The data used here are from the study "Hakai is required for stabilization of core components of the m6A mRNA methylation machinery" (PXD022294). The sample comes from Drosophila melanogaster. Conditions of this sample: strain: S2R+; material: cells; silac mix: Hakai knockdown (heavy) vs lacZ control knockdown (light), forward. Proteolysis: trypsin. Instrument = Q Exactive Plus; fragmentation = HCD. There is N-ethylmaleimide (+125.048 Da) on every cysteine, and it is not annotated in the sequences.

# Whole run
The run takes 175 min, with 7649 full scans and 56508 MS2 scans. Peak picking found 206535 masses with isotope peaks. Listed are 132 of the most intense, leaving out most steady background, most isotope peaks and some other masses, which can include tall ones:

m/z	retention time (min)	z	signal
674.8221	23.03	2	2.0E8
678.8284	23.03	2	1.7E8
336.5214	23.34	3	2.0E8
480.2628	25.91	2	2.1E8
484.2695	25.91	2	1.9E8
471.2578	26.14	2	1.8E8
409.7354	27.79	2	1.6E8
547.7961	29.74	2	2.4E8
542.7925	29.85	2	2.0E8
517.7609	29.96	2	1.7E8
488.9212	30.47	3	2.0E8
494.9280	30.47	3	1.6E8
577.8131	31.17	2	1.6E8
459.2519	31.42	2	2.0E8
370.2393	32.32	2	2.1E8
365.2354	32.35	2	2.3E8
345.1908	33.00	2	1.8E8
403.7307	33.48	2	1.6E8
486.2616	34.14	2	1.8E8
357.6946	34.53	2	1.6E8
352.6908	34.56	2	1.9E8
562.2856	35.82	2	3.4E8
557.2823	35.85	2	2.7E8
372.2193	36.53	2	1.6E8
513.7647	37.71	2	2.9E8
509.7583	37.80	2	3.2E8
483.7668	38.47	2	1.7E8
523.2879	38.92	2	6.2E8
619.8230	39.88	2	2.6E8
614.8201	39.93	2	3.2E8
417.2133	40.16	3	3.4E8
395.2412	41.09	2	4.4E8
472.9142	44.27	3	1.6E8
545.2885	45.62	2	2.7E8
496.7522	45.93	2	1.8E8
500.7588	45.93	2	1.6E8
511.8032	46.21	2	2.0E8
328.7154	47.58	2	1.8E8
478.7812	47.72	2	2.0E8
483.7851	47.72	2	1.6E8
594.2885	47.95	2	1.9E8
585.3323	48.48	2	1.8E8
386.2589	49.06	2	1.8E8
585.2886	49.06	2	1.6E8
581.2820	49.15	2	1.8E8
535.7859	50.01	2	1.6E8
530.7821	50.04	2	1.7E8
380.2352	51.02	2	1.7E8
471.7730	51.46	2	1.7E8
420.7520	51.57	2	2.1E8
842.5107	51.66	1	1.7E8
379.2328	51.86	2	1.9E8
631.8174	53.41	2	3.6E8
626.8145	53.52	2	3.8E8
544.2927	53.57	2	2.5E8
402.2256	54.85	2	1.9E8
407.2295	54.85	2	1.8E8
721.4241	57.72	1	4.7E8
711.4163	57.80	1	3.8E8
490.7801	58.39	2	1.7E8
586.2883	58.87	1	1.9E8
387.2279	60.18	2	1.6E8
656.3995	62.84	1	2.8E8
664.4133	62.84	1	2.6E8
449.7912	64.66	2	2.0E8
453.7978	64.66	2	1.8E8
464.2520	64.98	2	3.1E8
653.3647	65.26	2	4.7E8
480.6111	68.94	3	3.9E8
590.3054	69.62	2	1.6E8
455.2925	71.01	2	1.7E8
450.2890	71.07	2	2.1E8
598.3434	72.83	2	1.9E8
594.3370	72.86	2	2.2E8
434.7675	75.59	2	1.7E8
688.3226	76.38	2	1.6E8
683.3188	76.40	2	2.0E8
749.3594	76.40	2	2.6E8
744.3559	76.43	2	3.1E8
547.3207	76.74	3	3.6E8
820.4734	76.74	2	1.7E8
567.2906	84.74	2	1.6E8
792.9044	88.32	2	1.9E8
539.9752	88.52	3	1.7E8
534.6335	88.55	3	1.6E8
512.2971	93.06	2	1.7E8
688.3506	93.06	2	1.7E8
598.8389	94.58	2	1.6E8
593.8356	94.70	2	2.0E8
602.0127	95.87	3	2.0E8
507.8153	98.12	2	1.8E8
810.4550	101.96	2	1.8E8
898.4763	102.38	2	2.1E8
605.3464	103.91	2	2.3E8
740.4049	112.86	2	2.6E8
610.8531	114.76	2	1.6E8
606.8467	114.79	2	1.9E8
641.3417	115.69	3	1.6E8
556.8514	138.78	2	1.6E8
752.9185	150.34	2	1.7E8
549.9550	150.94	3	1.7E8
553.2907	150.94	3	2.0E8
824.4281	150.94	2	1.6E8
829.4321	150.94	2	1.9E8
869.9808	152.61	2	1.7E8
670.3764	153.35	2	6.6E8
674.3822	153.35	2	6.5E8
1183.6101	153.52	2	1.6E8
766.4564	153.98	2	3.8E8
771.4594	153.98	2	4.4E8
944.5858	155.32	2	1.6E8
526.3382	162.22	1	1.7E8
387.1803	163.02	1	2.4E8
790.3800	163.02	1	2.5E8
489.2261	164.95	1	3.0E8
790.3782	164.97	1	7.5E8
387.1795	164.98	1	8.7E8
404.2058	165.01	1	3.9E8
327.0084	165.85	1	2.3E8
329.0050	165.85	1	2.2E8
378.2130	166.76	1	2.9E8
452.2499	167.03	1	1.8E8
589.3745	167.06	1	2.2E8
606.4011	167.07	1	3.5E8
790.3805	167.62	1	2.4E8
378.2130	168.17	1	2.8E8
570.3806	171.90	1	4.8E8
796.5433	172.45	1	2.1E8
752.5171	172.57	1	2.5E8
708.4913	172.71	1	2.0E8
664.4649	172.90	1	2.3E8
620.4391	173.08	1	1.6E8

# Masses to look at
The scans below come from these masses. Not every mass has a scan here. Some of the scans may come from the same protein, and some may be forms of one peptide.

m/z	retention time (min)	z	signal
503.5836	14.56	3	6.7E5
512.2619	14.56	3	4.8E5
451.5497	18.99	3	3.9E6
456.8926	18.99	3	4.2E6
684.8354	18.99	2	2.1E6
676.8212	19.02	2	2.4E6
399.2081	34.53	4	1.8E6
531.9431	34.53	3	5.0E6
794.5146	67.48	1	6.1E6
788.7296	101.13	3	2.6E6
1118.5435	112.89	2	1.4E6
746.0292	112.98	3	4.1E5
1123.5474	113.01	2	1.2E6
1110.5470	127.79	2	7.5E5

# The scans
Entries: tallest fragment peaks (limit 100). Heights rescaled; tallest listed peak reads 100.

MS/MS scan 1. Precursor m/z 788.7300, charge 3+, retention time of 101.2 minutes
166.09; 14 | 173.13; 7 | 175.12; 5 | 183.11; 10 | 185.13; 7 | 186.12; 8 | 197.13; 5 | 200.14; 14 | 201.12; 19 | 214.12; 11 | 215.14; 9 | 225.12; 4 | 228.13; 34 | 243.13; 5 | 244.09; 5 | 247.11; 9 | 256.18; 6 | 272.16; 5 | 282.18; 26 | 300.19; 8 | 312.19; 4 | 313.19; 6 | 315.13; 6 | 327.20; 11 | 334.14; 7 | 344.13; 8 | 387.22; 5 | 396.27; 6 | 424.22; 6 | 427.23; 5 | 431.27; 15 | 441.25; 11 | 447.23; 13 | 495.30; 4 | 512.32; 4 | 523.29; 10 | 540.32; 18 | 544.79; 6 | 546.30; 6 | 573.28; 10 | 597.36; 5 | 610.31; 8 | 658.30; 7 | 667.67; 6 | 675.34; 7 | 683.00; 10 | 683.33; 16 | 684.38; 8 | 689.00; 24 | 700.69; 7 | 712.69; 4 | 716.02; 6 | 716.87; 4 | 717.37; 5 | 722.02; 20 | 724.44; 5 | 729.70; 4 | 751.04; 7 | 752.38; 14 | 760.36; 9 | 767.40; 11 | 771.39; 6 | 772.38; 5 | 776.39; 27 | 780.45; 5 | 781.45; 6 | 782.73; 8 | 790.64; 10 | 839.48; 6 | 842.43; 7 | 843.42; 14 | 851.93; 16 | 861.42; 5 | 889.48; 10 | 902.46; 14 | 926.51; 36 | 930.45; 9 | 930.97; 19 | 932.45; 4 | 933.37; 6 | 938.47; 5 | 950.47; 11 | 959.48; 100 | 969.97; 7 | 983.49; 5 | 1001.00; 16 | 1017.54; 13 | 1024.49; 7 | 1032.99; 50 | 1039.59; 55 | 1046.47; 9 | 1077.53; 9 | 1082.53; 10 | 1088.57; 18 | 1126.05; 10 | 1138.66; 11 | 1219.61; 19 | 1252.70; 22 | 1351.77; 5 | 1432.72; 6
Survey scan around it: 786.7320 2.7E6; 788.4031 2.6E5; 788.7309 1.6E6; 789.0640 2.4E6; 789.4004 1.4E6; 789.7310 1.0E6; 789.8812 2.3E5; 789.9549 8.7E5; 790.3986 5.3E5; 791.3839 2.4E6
Annotated peaks: 431.27 [y3], 546.30 [y4], 675.34 [y5], 776.39 [y6], 889.48 [y7], 1017.54 [y8], 1088.57 [y9], 544.79 [y9++], 1219.61 [y10], 610.31 [y10++], 1432.72 [y12], 716.87 [y12++], 752.38 [y13++], 851.93 [y15++], 902.46 [y16++], 930.97 [y17++], 959.48 [y18++], 1032.99 [y19++], 689.00 [y19+++], 1082.53 [y20++], 722.02 [y20+++], 1126.05 [y21++], 751.04 [y21+++], 201.12 [b2], 300.19 [b3], 447.23 [b4], 861.42 [b9], 932.45 [b10], 843.42 [y15-NH3++], 950.47 [y18-H2O++], 1001.00 [y19-CH4SO++], 1024.49 [y19-NH3++], 183.11 [b2-H2O], 282.18 [b3-H2O], 173.13 [a2], 767.40 [precursor-CH4SO+++], 782.73 [precursor-H2O+++], 186.12 [internal NV-CO], 197.13 [internal IT-H2O], 214.12 [internal NV], 215.14 [internal IT], 244.09 [internal DQ], 247.11 [internal VM(+15.99)], 313.19 [internal AQI], 334.14 [internal SVM(+15.99)], 717.37 [y12++ isotope]
Interpretation: ISVM(+15.99)GGTQAANVMAQITEDQRK
Confidence in the match: 0.99
Lower-ranked matches: -
Source protein: Probable methylcrotonoyl-CoA carboxylase beta chain, mitochondrial (Mccc2, Q9V9A7)

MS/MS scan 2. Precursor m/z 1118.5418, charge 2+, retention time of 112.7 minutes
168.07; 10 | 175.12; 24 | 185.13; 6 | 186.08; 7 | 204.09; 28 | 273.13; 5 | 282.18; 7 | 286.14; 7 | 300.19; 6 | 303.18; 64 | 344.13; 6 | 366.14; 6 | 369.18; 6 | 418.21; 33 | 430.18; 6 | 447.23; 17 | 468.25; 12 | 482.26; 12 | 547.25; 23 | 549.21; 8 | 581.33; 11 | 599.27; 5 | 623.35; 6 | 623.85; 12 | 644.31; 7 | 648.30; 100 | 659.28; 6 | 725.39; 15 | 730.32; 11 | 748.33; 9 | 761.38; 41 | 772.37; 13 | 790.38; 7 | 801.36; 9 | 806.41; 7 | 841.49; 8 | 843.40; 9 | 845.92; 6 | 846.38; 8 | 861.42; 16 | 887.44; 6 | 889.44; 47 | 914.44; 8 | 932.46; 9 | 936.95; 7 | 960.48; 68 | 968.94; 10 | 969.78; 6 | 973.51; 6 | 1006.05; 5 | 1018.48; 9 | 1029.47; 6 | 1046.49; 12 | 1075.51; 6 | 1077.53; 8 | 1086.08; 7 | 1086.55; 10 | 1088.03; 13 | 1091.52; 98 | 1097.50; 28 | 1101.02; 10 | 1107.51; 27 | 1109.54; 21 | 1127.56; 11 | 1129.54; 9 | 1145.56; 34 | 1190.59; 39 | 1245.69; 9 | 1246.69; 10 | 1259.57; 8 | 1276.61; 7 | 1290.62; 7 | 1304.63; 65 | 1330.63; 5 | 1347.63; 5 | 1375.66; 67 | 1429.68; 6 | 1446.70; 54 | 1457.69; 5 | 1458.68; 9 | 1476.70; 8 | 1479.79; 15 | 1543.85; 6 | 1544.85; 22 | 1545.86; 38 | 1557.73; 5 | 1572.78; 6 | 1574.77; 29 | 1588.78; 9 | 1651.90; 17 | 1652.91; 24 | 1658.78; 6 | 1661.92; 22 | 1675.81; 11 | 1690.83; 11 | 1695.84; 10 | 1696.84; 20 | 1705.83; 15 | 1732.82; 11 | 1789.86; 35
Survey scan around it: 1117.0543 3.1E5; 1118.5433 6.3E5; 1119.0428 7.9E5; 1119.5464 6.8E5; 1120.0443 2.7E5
Relative to scan 1, this peptide measures about 128.10 Da lighter. Shared peaks include that scan's b3, b4, b9 and b10. Moved by the same mass: scan 1's y3 to 303.18 (y2 here), y4 to 418.21 (y3 here), y5 to 547.25 (y4 here), y6 to 648.30 (y5 here), y7 to 761.38 (y6 here).
Annotated peaks: 175.12 [y1], 303.18 [y2], 418.21 [y3], 547.25 [y4], 648.30 [y5], 761.38 [y6], 889.44 [y7], 960.48 [y8], 1091.52 [y9], 1190.59 [y10], 1304.63 [y11], 1375.66 [y12], 1446.70 [y13], 1574.77 [y14], 1675.81 [y15], 1732.82 [y16], 1789.86 [y17], 968.94 [y18++], 1018.48 [y19++], 300.19 [b3], 447.23 [b4], 790.38 [b8], 861.42 [b9], 932.46 [b10], 1046.49 [b11], 1145.56 [b12], 1276.61 [b13], 1347.63 [b14], 1588.78 [b16], 1429.68 [y13-NH3], 1557.73 [y14-NH3], 1658.78 [y15-NH3], 936.95 [y18-CH4SO++], 282.18 [b3-H2O], 644.31 [b7-H2O], 772.37 [b8-H2O], 843.40 [b9-H2O], 914.44 [b10-H2O], 1029.47 [b11-NH3], 1127.56 [b12-H2O], 1259.57 [b13-NH3], 1457.69 [b15-H2O], 1458.68 [b15-NH3], 1086.55 [precursor-CH4SO++], 1109.54 [precursor-H2O++]
Interpretation: ISVM(+15.99)GGTQAANVMAQITEDQR
Confidence in the match: 0.99
Lower-ranked matches: -
Source protein: Probable methylcrotonoyl-CoA carboxylase beta chain, mitochondrial (Mccc2, Q9V9A7)

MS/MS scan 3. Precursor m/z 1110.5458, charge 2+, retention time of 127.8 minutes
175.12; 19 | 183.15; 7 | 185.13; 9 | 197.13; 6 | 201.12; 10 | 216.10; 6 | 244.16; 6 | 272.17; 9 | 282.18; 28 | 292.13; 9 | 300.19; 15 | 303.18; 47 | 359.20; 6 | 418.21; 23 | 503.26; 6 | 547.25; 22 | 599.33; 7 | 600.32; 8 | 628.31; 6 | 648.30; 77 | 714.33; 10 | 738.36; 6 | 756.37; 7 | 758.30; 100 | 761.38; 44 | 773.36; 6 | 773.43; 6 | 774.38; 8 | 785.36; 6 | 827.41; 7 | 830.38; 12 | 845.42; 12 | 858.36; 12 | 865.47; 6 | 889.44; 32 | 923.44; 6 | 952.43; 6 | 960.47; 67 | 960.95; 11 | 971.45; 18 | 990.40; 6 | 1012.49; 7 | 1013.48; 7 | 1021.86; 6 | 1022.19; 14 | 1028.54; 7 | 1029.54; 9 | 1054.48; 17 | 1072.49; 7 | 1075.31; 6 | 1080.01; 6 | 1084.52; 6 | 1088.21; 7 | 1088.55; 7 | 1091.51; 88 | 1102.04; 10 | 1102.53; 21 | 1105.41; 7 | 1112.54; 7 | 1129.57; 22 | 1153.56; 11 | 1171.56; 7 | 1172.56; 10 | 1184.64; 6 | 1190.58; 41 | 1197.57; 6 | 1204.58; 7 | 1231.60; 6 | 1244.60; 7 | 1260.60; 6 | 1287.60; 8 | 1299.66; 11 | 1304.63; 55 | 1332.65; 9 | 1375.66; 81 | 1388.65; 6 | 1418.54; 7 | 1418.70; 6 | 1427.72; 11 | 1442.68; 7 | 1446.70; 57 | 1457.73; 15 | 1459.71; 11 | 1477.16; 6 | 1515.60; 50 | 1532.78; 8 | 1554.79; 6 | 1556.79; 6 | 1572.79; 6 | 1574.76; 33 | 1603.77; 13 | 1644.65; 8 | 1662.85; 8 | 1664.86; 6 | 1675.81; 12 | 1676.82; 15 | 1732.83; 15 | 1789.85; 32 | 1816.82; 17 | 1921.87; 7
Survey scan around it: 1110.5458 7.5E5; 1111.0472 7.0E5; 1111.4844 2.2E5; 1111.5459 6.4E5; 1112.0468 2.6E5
Against scan 2, the neutral mass is about 15.99 Da lighter. The peaks in common include scan 2's y10, y11, y12, y13, y14, y15, y16 and y17. Shifted by that mass: scan 2's b8 to 774.38, b9 to 845.42, b12 to 1129.57, b13 to 1260.60, b16 to 1572.79.
Annotated peaks: 175.12 [y1], 303.18 [y2], 418.21 [y3], 547.25 [y4], 648.30 [y5], 761.38 [y6], 889.44 [y7], 960.47 [y8], 1091.51 [y9], 1190.58 [y10], 1304.63 [y11], 1375.66 [y12], 1446.70 [y13], 1574.76 [y14], 1675.81 [y15], 1732.83 [y16], 1789.85 [y17], 960.95 [y18++], 201.12 [b2], 300.19 [b3], 774.38 [b8], 845.42 [b9], 1129.57 [b12], 1260.60 [b13], 1459.71 [b15], 1572.79 [b16], 1172.56 [y10-H2O], 1287.60 [y11-NH3], 952.43 [y18-NH3++], 282.18 [b3-H2O], 628.31 [b7-H2O], 756.37 [b8-H2O], 827.41 [b9-H2O], 1012.49 [b11-H2O], 1013.48 [b11-NH3], 1112.54 [b12-NH3], 1442.68 [b15-NH3], 1554.79 [b16-H2O], 1102.04 [precursor-NH3++], 216.10 [internal GGT], 1102.53 [precursor-NH3++ isotope], 1676.82 [y15 isotope]
Interpretation: ISVMGGTQAANVMAQITEDQR
Confidence in the match: 0.99
Lower-ranked matches: -
Source protein: Probable methylcrotonoyl-CoA carboxylase beta chain, mitochondrial (Mccc2, Q9V9A7)

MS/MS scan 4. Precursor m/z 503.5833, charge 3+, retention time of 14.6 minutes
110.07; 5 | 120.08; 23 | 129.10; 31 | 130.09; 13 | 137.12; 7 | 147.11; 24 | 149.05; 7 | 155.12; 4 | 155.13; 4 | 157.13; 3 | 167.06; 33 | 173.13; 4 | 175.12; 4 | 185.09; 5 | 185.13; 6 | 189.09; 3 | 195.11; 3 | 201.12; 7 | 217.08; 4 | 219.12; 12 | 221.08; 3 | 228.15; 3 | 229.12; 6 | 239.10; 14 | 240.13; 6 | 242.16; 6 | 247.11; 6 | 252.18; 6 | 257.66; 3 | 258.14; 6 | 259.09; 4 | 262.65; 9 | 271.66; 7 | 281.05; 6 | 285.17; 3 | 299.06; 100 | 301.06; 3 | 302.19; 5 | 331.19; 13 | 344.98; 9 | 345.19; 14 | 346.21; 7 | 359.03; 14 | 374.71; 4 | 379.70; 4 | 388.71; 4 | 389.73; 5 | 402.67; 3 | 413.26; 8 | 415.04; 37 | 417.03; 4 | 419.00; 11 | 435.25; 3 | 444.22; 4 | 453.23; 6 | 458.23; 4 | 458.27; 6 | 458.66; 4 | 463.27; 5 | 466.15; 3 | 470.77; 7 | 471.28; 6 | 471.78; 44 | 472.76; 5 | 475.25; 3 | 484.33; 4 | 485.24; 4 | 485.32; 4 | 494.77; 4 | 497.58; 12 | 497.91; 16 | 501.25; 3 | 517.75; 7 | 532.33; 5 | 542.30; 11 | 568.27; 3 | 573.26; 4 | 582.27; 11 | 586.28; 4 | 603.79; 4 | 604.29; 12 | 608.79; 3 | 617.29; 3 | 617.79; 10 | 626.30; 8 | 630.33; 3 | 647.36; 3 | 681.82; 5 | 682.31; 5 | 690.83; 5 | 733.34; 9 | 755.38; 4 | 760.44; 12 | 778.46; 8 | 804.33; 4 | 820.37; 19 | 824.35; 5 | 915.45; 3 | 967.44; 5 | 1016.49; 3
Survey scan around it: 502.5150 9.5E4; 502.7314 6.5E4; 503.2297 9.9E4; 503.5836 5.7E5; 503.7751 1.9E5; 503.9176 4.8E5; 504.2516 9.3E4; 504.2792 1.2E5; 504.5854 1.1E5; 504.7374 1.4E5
Annotated peaks: 147.11 [y1], 346.21 [y3], 475.25 [y4], 604.29 [y5], 733.34 [y6], 820.37 [y7], 967.44 [y8], 228.15 [b2], 285.17 [b3], 413.26 [b4], 542.30 [b5], 271.66 [b5++], 345.19 [b6++], 388.71 [b7++], 453.23 [b8++], 517.75 [b9++], 582.27 [b10++], 617.79 [b11++], 681.82 [b12++], 129.10 [y1-H2O], 130.09 [y1-NH3], 258.14 [y2-NH3], 458.23 [y4-NH3], 586.28 [y5-H2O], 603.79 [y10-H2O++], 262.65 [b5-H2O++], 379.70 [b7-H2O++], 444.22 [b8-H2O++], 1016.49 [b9-H2O], 573.26 [b10-H2O++], 608.79 [b11-H2O++], 497.58 [precursor-H2O+++], 497.91 [precursor-NH3+++], 120.08 [F immonium]
Interpretation: RAGKEFSEEEAQK
Confidence in the match: 0.99
Lower-ranked matches: -
Source protein: Probable methylcrotonoyl-CoA carboxylase beta chain, mitochondrial (Mccc2, Q9V9A7)

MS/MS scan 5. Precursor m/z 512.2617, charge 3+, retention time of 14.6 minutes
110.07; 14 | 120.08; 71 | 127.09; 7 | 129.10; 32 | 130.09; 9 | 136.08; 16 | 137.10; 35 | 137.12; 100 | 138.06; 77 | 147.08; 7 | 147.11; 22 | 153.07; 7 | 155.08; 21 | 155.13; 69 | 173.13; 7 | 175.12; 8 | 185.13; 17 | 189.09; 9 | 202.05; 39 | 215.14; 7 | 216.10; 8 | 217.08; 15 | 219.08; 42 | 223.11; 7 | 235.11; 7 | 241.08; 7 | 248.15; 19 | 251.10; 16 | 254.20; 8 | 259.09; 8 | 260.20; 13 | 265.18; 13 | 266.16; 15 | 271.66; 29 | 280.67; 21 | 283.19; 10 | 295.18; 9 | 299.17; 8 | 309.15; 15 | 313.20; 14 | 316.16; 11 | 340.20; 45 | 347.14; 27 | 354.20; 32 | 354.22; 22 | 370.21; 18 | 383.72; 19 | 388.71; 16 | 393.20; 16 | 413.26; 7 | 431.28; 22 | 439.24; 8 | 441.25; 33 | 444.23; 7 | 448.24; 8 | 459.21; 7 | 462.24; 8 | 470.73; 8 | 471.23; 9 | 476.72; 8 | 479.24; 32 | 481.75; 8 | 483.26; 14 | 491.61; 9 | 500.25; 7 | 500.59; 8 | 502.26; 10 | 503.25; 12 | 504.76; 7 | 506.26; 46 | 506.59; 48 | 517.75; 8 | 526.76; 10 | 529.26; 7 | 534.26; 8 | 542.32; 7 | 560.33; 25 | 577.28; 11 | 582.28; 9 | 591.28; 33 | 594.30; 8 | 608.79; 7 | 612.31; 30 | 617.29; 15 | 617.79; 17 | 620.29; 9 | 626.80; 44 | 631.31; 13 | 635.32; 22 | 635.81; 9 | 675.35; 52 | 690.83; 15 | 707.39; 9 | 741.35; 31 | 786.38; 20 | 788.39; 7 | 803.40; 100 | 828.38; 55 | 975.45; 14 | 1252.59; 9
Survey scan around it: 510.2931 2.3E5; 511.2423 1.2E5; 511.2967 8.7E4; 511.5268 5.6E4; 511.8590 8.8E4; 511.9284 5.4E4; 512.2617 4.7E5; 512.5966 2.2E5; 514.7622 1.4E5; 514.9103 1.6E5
Annotated peaks: 155.13 [y1], 283.19 [y2], 354.22 [y3], 483.26 [y4], 612.31 [y5], 741.35 [y6], 828.38 [y7], 975.45 [y8], 295.18 [b3], 431.28 [b4], 560.33 [b5], 280.67 [b5++], 707.39 [b6], 354.20 [b6++], 462.24 [b8++], 526.76 [b9++], 591.28 [b10++], 1252.59 [b11], 626.80 [b11++], 690.83 [b12++], 137.12 [y1-H2O], 265.18 [y2-H2O], 266.16 [y2-NH3], 594.30 [y5-H2O], 542.32 [b5-H2O], 271.66 [b5-H2O++], 388.71 [b7-H2O++], 517.75 [b9-H2O++], 582.28 [b10-H2O++], 617.79 [b11-H2O++], 506.26 [precursor-H2O+++], 506.59 [precursor-NH3+++], 120.08 [F immonium]
Interpretation: R(+10.01)AGK(+8.01)EFSEEEAQK(+8.01)
Confidence in the match: 0.99
Lower-ranked matches: -
Source protein: Probable methylcrotonoyl-CoA carboxylase beta chain, mitochondrial (Mccc2, Q9V9A7)

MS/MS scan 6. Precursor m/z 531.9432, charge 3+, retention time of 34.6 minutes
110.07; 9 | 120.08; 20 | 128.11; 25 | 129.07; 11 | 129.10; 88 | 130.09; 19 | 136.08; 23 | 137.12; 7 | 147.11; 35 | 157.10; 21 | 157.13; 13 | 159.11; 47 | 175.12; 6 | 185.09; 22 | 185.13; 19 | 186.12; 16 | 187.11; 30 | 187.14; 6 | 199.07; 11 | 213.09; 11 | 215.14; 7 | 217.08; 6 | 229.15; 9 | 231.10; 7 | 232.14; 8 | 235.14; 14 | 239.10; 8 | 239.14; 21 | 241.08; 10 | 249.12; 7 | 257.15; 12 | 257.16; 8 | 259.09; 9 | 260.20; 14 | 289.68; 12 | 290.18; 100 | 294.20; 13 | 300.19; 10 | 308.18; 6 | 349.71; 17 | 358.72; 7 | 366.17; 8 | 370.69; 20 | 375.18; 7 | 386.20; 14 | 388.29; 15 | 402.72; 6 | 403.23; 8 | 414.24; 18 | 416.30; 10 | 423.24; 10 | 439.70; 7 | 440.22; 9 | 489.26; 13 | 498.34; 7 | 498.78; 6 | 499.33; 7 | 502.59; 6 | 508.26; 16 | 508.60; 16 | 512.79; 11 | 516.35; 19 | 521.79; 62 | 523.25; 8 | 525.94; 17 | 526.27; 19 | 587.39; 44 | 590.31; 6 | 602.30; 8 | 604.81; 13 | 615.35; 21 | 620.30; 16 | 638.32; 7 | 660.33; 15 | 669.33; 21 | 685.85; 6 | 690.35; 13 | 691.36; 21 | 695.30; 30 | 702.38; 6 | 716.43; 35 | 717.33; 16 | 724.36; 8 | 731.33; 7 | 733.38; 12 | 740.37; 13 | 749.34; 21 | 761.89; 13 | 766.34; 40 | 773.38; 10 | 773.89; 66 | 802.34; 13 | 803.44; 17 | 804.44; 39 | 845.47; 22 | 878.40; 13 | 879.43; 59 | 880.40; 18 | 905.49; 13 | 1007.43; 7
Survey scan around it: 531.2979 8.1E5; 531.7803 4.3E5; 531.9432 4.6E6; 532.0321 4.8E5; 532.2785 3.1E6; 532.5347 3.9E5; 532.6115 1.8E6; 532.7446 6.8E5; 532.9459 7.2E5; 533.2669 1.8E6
Annotated peaks: 147.11 [y1], 260.20 [y2], 388.29 [y3], 516.35 [y4], 587.39 [y5], 294.20 [y5++], 716.43 [y6], 358.72 [y6++], 845.47 [y7], 423.24 [y7++], 604.81 [y10++], 669.33 [y11++], 733.38 [y12++], 489.26 [y12+++], 761.89 [y13++], 508.26 [y13+++], 129.07 [b2], 257.16 [b3], 386.20 [b4], 620.30 [b6], 749.34 [b7], 375.18 [b7++], 878.40 [b8], 439.70 [b8++], 1007.43 [b9], 724.36 [b13++], 129.10 [y1-H2O], 130.09 [y1-NH3], 498.34 [y4-H2O], 499.33 [y4-NH3], 349.71 [y6-H2O++], 414.24 [y7-H2O++], 660.33 [y11-H2O++], 120.08 [b3-H2O++], 185.09 [b4-NH3++], 602.30 [b6-H2O], 731.33 [b7-H2O], 366.17 [b7-H2O++], 525.94 [precursor-H2O+++], 526.27 [precursor-NH3+++], 508.60 [y13+++ isotope]
Interpretation: AGKEFSEEEAQKLK
Confidence in the match: 0.99
Lower-ranked matches: -
Source protein: Probable methylcrotonoyl-CoA carboxylase beta chain, mitochondrial (Mccc2, Q9V9A7)

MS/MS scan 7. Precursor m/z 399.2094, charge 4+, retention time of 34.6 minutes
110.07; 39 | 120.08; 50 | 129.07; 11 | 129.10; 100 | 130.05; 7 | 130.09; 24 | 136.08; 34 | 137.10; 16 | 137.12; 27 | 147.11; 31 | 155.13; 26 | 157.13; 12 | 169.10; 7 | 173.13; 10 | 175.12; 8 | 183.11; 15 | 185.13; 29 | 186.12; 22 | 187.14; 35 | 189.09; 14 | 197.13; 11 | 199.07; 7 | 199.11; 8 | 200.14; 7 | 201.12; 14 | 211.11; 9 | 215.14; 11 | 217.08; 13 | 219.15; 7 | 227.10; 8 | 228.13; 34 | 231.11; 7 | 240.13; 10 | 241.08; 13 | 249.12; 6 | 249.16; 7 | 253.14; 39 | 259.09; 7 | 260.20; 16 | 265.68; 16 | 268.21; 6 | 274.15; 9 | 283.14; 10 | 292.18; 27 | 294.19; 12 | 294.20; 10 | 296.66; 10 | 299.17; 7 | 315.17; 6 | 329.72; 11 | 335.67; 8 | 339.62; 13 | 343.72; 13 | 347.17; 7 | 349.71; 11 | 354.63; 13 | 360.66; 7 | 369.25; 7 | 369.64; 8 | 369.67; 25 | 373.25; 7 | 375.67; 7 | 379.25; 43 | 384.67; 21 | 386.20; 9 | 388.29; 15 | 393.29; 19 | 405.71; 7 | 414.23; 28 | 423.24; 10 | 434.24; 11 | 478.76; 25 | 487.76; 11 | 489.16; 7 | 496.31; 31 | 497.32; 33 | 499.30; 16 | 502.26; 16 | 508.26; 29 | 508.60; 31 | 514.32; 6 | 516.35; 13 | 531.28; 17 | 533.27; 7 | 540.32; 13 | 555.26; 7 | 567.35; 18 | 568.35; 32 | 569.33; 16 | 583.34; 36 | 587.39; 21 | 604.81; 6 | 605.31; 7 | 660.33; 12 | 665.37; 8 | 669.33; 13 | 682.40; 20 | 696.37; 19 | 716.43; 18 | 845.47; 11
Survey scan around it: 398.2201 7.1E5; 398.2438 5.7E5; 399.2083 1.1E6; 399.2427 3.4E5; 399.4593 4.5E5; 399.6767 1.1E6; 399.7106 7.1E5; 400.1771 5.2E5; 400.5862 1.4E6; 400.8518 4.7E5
The same neutral mass as scan 6, at another charge and at about the same time. Recurring here: that scan's y4, y5, y6, y7, y7++, y10++, y11++ and y13+++.
Annotated peaks: 147.11 [y1], 260.20 [y2], 388.29 [y3], 516.35 [y4], 587.39 [y5], 716.43 [y6], 845.47 [y7], 423.24 [y7++], 487.76 [y8++], 531.28 [y9++], 604.81 [y10++], 669.33 [y11++], 508.26 [y13+++], 129.07 [b2], 386.20 [b4], 533.27 [b5], 129.10 [y1-H2O], 130.09 [y1-NH3], 349.71 [y6-H2O++], 414.23 [y7-H2O++], 478.76 [y8-H2O++], 660.33 [y11-H2O++], 240.13 [b3-NH3], 120.08 [b3-H2O++], 315.17 [internal GKE], 508.60 [y13+++ isotope], 605.31 [y10++ isotope]
Interpretation: AGKEFSEEEAQKLK
Confidence in the match: 0.99
Lower-ranked matches: -
Source protein: Probable methylcrotonoyl-CoA carboxylase beta chain, mitochondrial (Mccc2, Q9V9A7)

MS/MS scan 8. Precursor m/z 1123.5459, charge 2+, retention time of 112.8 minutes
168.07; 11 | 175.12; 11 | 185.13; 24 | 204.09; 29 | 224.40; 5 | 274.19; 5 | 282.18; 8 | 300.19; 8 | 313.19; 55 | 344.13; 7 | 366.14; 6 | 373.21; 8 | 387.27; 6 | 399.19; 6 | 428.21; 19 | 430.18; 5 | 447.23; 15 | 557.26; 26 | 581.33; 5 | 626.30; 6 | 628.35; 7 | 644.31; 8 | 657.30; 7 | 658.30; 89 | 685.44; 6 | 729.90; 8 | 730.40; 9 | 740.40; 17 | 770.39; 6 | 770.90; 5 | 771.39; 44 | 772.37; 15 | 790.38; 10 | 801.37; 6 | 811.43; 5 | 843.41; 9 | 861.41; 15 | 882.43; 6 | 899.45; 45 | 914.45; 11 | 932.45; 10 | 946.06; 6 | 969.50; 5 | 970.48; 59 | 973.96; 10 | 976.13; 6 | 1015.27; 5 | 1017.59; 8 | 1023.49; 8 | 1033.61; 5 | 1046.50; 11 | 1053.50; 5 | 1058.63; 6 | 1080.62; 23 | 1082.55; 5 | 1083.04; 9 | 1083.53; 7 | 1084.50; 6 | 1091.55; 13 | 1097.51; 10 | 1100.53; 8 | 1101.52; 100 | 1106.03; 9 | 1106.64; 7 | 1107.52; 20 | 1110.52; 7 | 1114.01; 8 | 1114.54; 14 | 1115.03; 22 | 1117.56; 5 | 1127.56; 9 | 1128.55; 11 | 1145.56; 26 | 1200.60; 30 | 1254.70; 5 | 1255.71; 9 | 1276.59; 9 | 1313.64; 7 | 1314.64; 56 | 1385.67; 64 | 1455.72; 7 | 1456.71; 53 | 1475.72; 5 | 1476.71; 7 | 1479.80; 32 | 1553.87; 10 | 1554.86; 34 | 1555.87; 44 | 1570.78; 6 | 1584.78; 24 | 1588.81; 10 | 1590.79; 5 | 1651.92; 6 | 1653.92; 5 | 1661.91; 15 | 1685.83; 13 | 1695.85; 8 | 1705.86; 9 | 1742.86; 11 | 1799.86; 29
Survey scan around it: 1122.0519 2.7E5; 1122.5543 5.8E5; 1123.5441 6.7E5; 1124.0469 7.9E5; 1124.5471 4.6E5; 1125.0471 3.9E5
Compared with scan 2, this peptide measures about 10.01 Da heavier. Recurring here: that scan's b4, b8, b9, b10, b11, b12, b13 and b16. Moved by the same mass: that scan's y1 to 185.13, y2 to 313.19, y3 to 428.21, y4 to 557.26, y5 to 658.30.
Annotated peaks: 185.13 [y1], 313.19 [y2], 428.21 [y3], 557.26 [y4], 658.30 [y5], 771.39 [y6], 899.45 [y7], 970.48 [y8], 1101.52 [y9], 1200.60 [y10], 1314.64 [y11], 1385.67 [y12], 1456.71 [y13], 1584.78 [y14], 1685.83 [y15], 843.41 [y15++], 1742.86 [y16], 1799.86 [y17], 973.96 [y18++], 1023.49 [y19++], 300.19 [b3], 447.23 [b4], 790.38 [b8], 861.41 [b9], 932.45 [b10], 1046.50 [b11], 1145.56 [b12], 1276.59 [b13], 1475.72 [b15], 1588.81 [b16], 882.43 [y7-NH3], 1083.53 [y9-H2O], 1084.50 [y9-NH3], 282.18 [b3-H2O], 644.31 [b7-H2O], 772.37 [b8-H2O], 914.45 [b10-H2O], 1127.56 [b12-H2O], 1128.55 [b12-NH3], 1570.78 [b16-H2O], 1091.55 [precursor-CH4SO++], 1114.54 [precursor-H2O++], 1115.03 [precursor-NH3++]
Interpretation: ISVM(+15.99)GGTQAANVMAQITEDQR(+10.01)
Confidence in the match: 0.99
Lower-ranked matches: -
Source protein: Probable methylcrotonoyl-CoA carboxylase beta chain, mitochondrial (Mccc2, Q9V9A7)

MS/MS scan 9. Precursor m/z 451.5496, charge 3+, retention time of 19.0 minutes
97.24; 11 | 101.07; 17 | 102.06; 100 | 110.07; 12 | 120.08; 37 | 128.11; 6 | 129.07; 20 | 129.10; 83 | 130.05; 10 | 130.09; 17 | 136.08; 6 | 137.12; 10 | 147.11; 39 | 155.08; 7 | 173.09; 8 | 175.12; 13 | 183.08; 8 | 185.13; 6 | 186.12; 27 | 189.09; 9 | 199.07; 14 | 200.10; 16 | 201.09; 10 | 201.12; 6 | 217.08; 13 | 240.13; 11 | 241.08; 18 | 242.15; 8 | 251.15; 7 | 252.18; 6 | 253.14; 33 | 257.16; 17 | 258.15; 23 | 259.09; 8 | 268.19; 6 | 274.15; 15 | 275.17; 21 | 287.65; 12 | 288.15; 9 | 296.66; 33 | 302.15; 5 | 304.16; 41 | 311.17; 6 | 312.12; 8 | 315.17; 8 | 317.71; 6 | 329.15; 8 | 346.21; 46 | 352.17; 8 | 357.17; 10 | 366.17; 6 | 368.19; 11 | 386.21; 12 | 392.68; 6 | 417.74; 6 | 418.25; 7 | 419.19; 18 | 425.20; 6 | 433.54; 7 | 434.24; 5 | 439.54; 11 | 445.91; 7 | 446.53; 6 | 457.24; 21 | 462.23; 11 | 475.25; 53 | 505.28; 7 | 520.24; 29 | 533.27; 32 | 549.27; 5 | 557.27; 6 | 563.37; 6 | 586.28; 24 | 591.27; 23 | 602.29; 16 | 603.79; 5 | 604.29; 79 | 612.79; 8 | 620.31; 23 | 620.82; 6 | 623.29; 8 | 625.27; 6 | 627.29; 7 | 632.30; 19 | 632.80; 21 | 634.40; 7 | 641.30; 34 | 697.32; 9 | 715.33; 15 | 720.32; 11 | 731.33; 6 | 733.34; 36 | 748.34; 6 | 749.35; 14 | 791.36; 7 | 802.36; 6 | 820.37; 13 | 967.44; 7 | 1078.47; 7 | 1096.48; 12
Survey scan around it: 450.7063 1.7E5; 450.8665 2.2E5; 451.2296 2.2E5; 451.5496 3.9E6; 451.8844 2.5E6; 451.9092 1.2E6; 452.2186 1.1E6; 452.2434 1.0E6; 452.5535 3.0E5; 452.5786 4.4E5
Compared with scan 4, this peptide measures about 156.10 Da lighter. The peaks in common include that scan's y1, y3, y4, y5, y6, y7 and y8. Moved by the same mass: scan 4's b3 to 129.07 (b2 here), b4 to 257.16 (b3 here), b5 to 386.21 (b4 here).
Annotated peaks: 147.11 [y1], 275.17 [y2], 346.21 [y3], 475.25 [y4], 604.29 [y5], 733.34 [y6], 820.37 [y7], 967.44 [y8], 1096.48 [y9], 612.79 [y10++], 641.30 [y11++], 129.07 [b2], 257.16 [b3], 386.21 [b4], 533.27 [b5], 620.31 [b6], 749.35 [b7], 1078.47 [b10], 129.10 [y1-H2O], 130.09 [y1-NH3], 258.15 [y2-NH3], 457.24 [y4-H2O], 586.28 [y5-H2O], 715.33 [y6-H2O], 802.36 [y7-H2O], 603.79 [y10-H2O++], 632.30 [y11-H2O++], 240.13 [b3-NH3], 368.19 [b4-H2O], 602.29 [b6-H2O], 731.33 [b7-H2O], 366.17 [b7-H2O++], 101.07 [a2], 505.28 [a5], 173.09 [internal EA-CO], 183.08 [internal EA-H2O], 186.12 [internal GK], 189.09 [internal SE-CO], 199.07 [internal SE-H2O], 200.10 [internal AQ], 201.09 [internal EA], 217.08 [internal SE], 241.08 [internal EE-H2O], 259.09 [internal EE], 315.17 [internal GKE], 329.15 [internal EAQ], 462.23 [internal GKEF], 102.06 [E immonium], 120.08 [F immonium], 632.80 [y11-H2O++ isotope]
Interpretation: AGKEFSEEEAQK
Confidence in the match: 0.99
Lower-ranked matches: -
Source protein: Probable methylcrotonoyl-CoA carboxylase beta chain, mitochondrial (Mccc2, Q9V9A7)
Likely also present: IKHLAAEATDER (3+), giving 175.12 [y1], 304.16 [y2], 419.19 [y3], 520.24 [y4], 563.37 [b5], 591.27 [y5], 634.40 [b6], 720.32 [y6], 791.36 [y7]

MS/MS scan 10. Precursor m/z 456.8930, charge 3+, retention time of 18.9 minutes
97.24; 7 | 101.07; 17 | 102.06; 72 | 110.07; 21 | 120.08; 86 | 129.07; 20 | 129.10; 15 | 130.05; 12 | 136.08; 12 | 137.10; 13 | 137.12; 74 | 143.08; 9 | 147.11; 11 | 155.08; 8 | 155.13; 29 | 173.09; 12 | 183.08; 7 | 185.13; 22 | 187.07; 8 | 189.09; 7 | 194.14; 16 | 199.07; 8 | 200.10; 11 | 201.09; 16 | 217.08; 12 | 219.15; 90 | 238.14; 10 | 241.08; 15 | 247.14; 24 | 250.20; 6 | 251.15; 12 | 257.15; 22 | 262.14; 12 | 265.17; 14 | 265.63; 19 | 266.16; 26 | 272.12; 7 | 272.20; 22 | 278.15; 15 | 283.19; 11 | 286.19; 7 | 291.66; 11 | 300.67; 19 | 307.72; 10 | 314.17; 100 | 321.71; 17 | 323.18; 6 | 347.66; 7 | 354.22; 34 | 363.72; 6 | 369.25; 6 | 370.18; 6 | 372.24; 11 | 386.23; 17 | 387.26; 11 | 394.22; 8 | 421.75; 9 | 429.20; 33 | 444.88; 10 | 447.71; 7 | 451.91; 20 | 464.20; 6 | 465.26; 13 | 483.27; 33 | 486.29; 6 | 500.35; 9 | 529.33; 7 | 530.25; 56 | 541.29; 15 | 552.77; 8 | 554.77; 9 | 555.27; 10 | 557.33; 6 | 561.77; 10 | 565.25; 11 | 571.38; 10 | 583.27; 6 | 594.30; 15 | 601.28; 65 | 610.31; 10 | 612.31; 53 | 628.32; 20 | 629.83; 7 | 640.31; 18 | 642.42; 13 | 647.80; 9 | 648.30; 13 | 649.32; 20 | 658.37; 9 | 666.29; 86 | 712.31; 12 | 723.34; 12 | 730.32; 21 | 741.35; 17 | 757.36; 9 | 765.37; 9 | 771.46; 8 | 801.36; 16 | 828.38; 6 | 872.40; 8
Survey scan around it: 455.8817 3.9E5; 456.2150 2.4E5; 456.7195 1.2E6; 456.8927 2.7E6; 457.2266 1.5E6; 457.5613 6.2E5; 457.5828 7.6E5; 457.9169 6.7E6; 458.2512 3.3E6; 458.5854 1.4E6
Relative to scan 5, this peptide measures about 166.11 Da lighter. Shared peaks include scan 5's y1, y2, y3, y4, y5, y6 and y7. Shifted by that mass: that scan's b3 to 129.07 (b2 here), b4 to 265.17 (b3 here), b5 to 394.22 (b4 here), b6 to 541.29 (b5 here).
Annotated peaks: 155.13 [y1], 283.19 [y2], 354.22 [y3], 483.27 [y4], 612.31 [y5], 741.35 [y6], 828.38 [y7], 649.32 [y11++], 129.07 [b2], 265.17 [b3], 394.22 [b4], 541.29 [b5], 628.32 [b6], 757.36 [b7], 137.12 [y1-H2O], 266.16 [y2-NH3], 465.26 [y4-H2O], 594.30 [y5-H2O], 723.34 [y6-H2O], 640.31 [y11-H2O++], 262.14 [b5-H2O++], 610.31 [b6-H2O], 370.18 [b7-H2O++], 101.07 [a2], 323.18 [internal GK(+8.01)E], 102.06 [E immonium], 120.08 [F immonium]
Interpretation: AGK(+8.01)EFSEEEAQK(+8.01)
Confidence in the match: 0.99
Lower-ranked matches: -
Source protein: Probable methylcrotonoyl-CoA carboxylase beta chain, mitochondrial (Mccc2, Q9V9A7)

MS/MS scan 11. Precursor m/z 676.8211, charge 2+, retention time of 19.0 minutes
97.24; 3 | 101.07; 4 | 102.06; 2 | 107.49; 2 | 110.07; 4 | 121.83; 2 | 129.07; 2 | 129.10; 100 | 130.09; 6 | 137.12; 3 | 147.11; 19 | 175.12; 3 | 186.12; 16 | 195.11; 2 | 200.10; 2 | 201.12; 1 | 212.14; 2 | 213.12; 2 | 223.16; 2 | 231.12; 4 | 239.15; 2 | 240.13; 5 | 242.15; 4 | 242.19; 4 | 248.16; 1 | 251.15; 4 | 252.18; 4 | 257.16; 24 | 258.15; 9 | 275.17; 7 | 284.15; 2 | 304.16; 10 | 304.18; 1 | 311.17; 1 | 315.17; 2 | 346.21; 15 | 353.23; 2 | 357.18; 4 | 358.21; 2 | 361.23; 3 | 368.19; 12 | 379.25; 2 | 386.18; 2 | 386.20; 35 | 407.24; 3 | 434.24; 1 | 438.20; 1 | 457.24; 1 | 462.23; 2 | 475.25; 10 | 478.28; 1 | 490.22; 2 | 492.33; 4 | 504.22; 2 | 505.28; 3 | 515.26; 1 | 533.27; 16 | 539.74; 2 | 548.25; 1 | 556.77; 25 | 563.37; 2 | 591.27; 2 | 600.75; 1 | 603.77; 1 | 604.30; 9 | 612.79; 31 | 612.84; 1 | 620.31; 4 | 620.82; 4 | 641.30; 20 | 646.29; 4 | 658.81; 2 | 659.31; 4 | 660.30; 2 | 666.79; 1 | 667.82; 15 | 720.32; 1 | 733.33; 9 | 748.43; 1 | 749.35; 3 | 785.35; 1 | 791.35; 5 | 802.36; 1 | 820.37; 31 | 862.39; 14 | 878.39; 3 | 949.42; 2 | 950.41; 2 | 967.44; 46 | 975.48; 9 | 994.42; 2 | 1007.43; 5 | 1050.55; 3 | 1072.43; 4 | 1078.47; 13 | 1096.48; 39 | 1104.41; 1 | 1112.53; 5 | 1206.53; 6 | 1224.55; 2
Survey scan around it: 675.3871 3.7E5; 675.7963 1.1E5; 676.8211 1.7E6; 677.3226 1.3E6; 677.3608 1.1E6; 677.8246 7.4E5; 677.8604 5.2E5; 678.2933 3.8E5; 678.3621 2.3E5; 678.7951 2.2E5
The same neutral mass as scan 9, in a different charge state and at about the same time. The peaks in common include that scan's y4, y5, y6, y7, y8, y9, y10++ and y11++.
Annotated peaks: 147.11 [y1], 275.17 [y2], 346.21 [y3], 475.25 [y4], 604.30 [y5], 733.33 [y6], 820.37 [y7], 967.44 [y8], 1096.48 [y9], 612.79 [y10++], 641.30 [y11++], 129.07 [b2], 257.16 [b3], 386.20 [b4], 533.27 [b5], 620.31 [b6], 749.35 [b7], 878.39 [b8], 1007.43 [b9], 504.22 [b9++], 1078.47 [b10], 539.74 [b10++], 1206.53 [b11], 603.77 [b11++], 129.10 [y1-H2O], 130.09 [y1-NH3], 258.15 [y2-NH3], 457.24 [y4-H2O], 802.36 [y7-H2O], 949.42 [y8-H2O], 950.41 [y8-NH3], 239.15 [b3-H2O], 240.13 [b3-NH3], 368.19 [b4-H2O], 515.26 [b5-H2O], 101.07 [a2], 358.21 [a4], 505.28 [a5], 667.82 [precursor-H2O++], 186.12 [internal GK], 200.10 [internal AQ], 315.17 [internal GKE], 462.23 [internal GKEF], 102.06 [E immonium]
Interpretation: AGKEFSEEEAQK
Confidence in the match: 0.99
Lower-ranked matches: -
Source protein: Probable methylcrotonoyl-CoA carboxylase beta chain, mitochondrial (Mccc2, Q9V9A7)
Likely also present: IKHLAAEATDER (2+), giving 175.12 [y1], 242.19 [b2], 304.16 [y2], 379.25 [b3], 492.33 [b4], 563.37 [b5], 591.27 [y5], 720.32 [y6], 791.35 [y7], 862.39 [y8], 975.48 [y9], 1050.55 [b10], 1112.53 [y10]

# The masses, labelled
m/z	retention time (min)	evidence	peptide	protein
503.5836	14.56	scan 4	RAGKEFSEEEAQK	Mccc2
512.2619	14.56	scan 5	R(+10.01)AGK(+8.01)EFSEEEAQK(+8.01)	Mccc2
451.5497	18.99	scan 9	AGKEFSEEEAQK	Mccc2
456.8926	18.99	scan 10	AGK(+8.01)EFSEEEAQK(+8.01)	Mccc2
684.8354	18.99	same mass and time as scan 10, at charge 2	AGK(+8.01)EFSEEEAQK(+8.01)	Mccc2
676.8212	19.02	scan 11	AGKEFSEEEAQK	Mccc2
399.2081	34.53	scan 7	AGKEFSEEEAQKLK	Mccc2
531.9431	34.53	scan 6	AGKEFSEEEAQKLK	Mccc2
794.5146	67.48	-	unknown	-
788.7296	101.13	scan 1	ISVM(+15.99)GGTQAANVMAQITEDQRK	Mccc2
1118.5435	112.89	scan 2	ISVM(+15.99)GGTQAANVMAQITEDQR	Mccc2
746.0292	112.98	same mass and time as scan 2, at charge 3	ISVM(+15.99)GGTQAANVMAQITEDQR	Mccc2
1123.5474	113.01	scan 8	ISVM(+15.99)GGTQAANVMAQITEDQR(+10.01)	Mccc2
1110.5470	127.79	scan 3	ISVMGGTQAANVMAQITEDQR	Mccc2

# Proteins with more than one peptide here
- Scans 1, 2, 3, 4, 5, 6, 7, 8, 9, 10 and 11: 5 peptides of Probable methylcrotonoyl-CoA carboxylase beta chain, mitochondrial (Mccc2, Q9V9A7). These scans cover residues 485-521 of its 578 residues.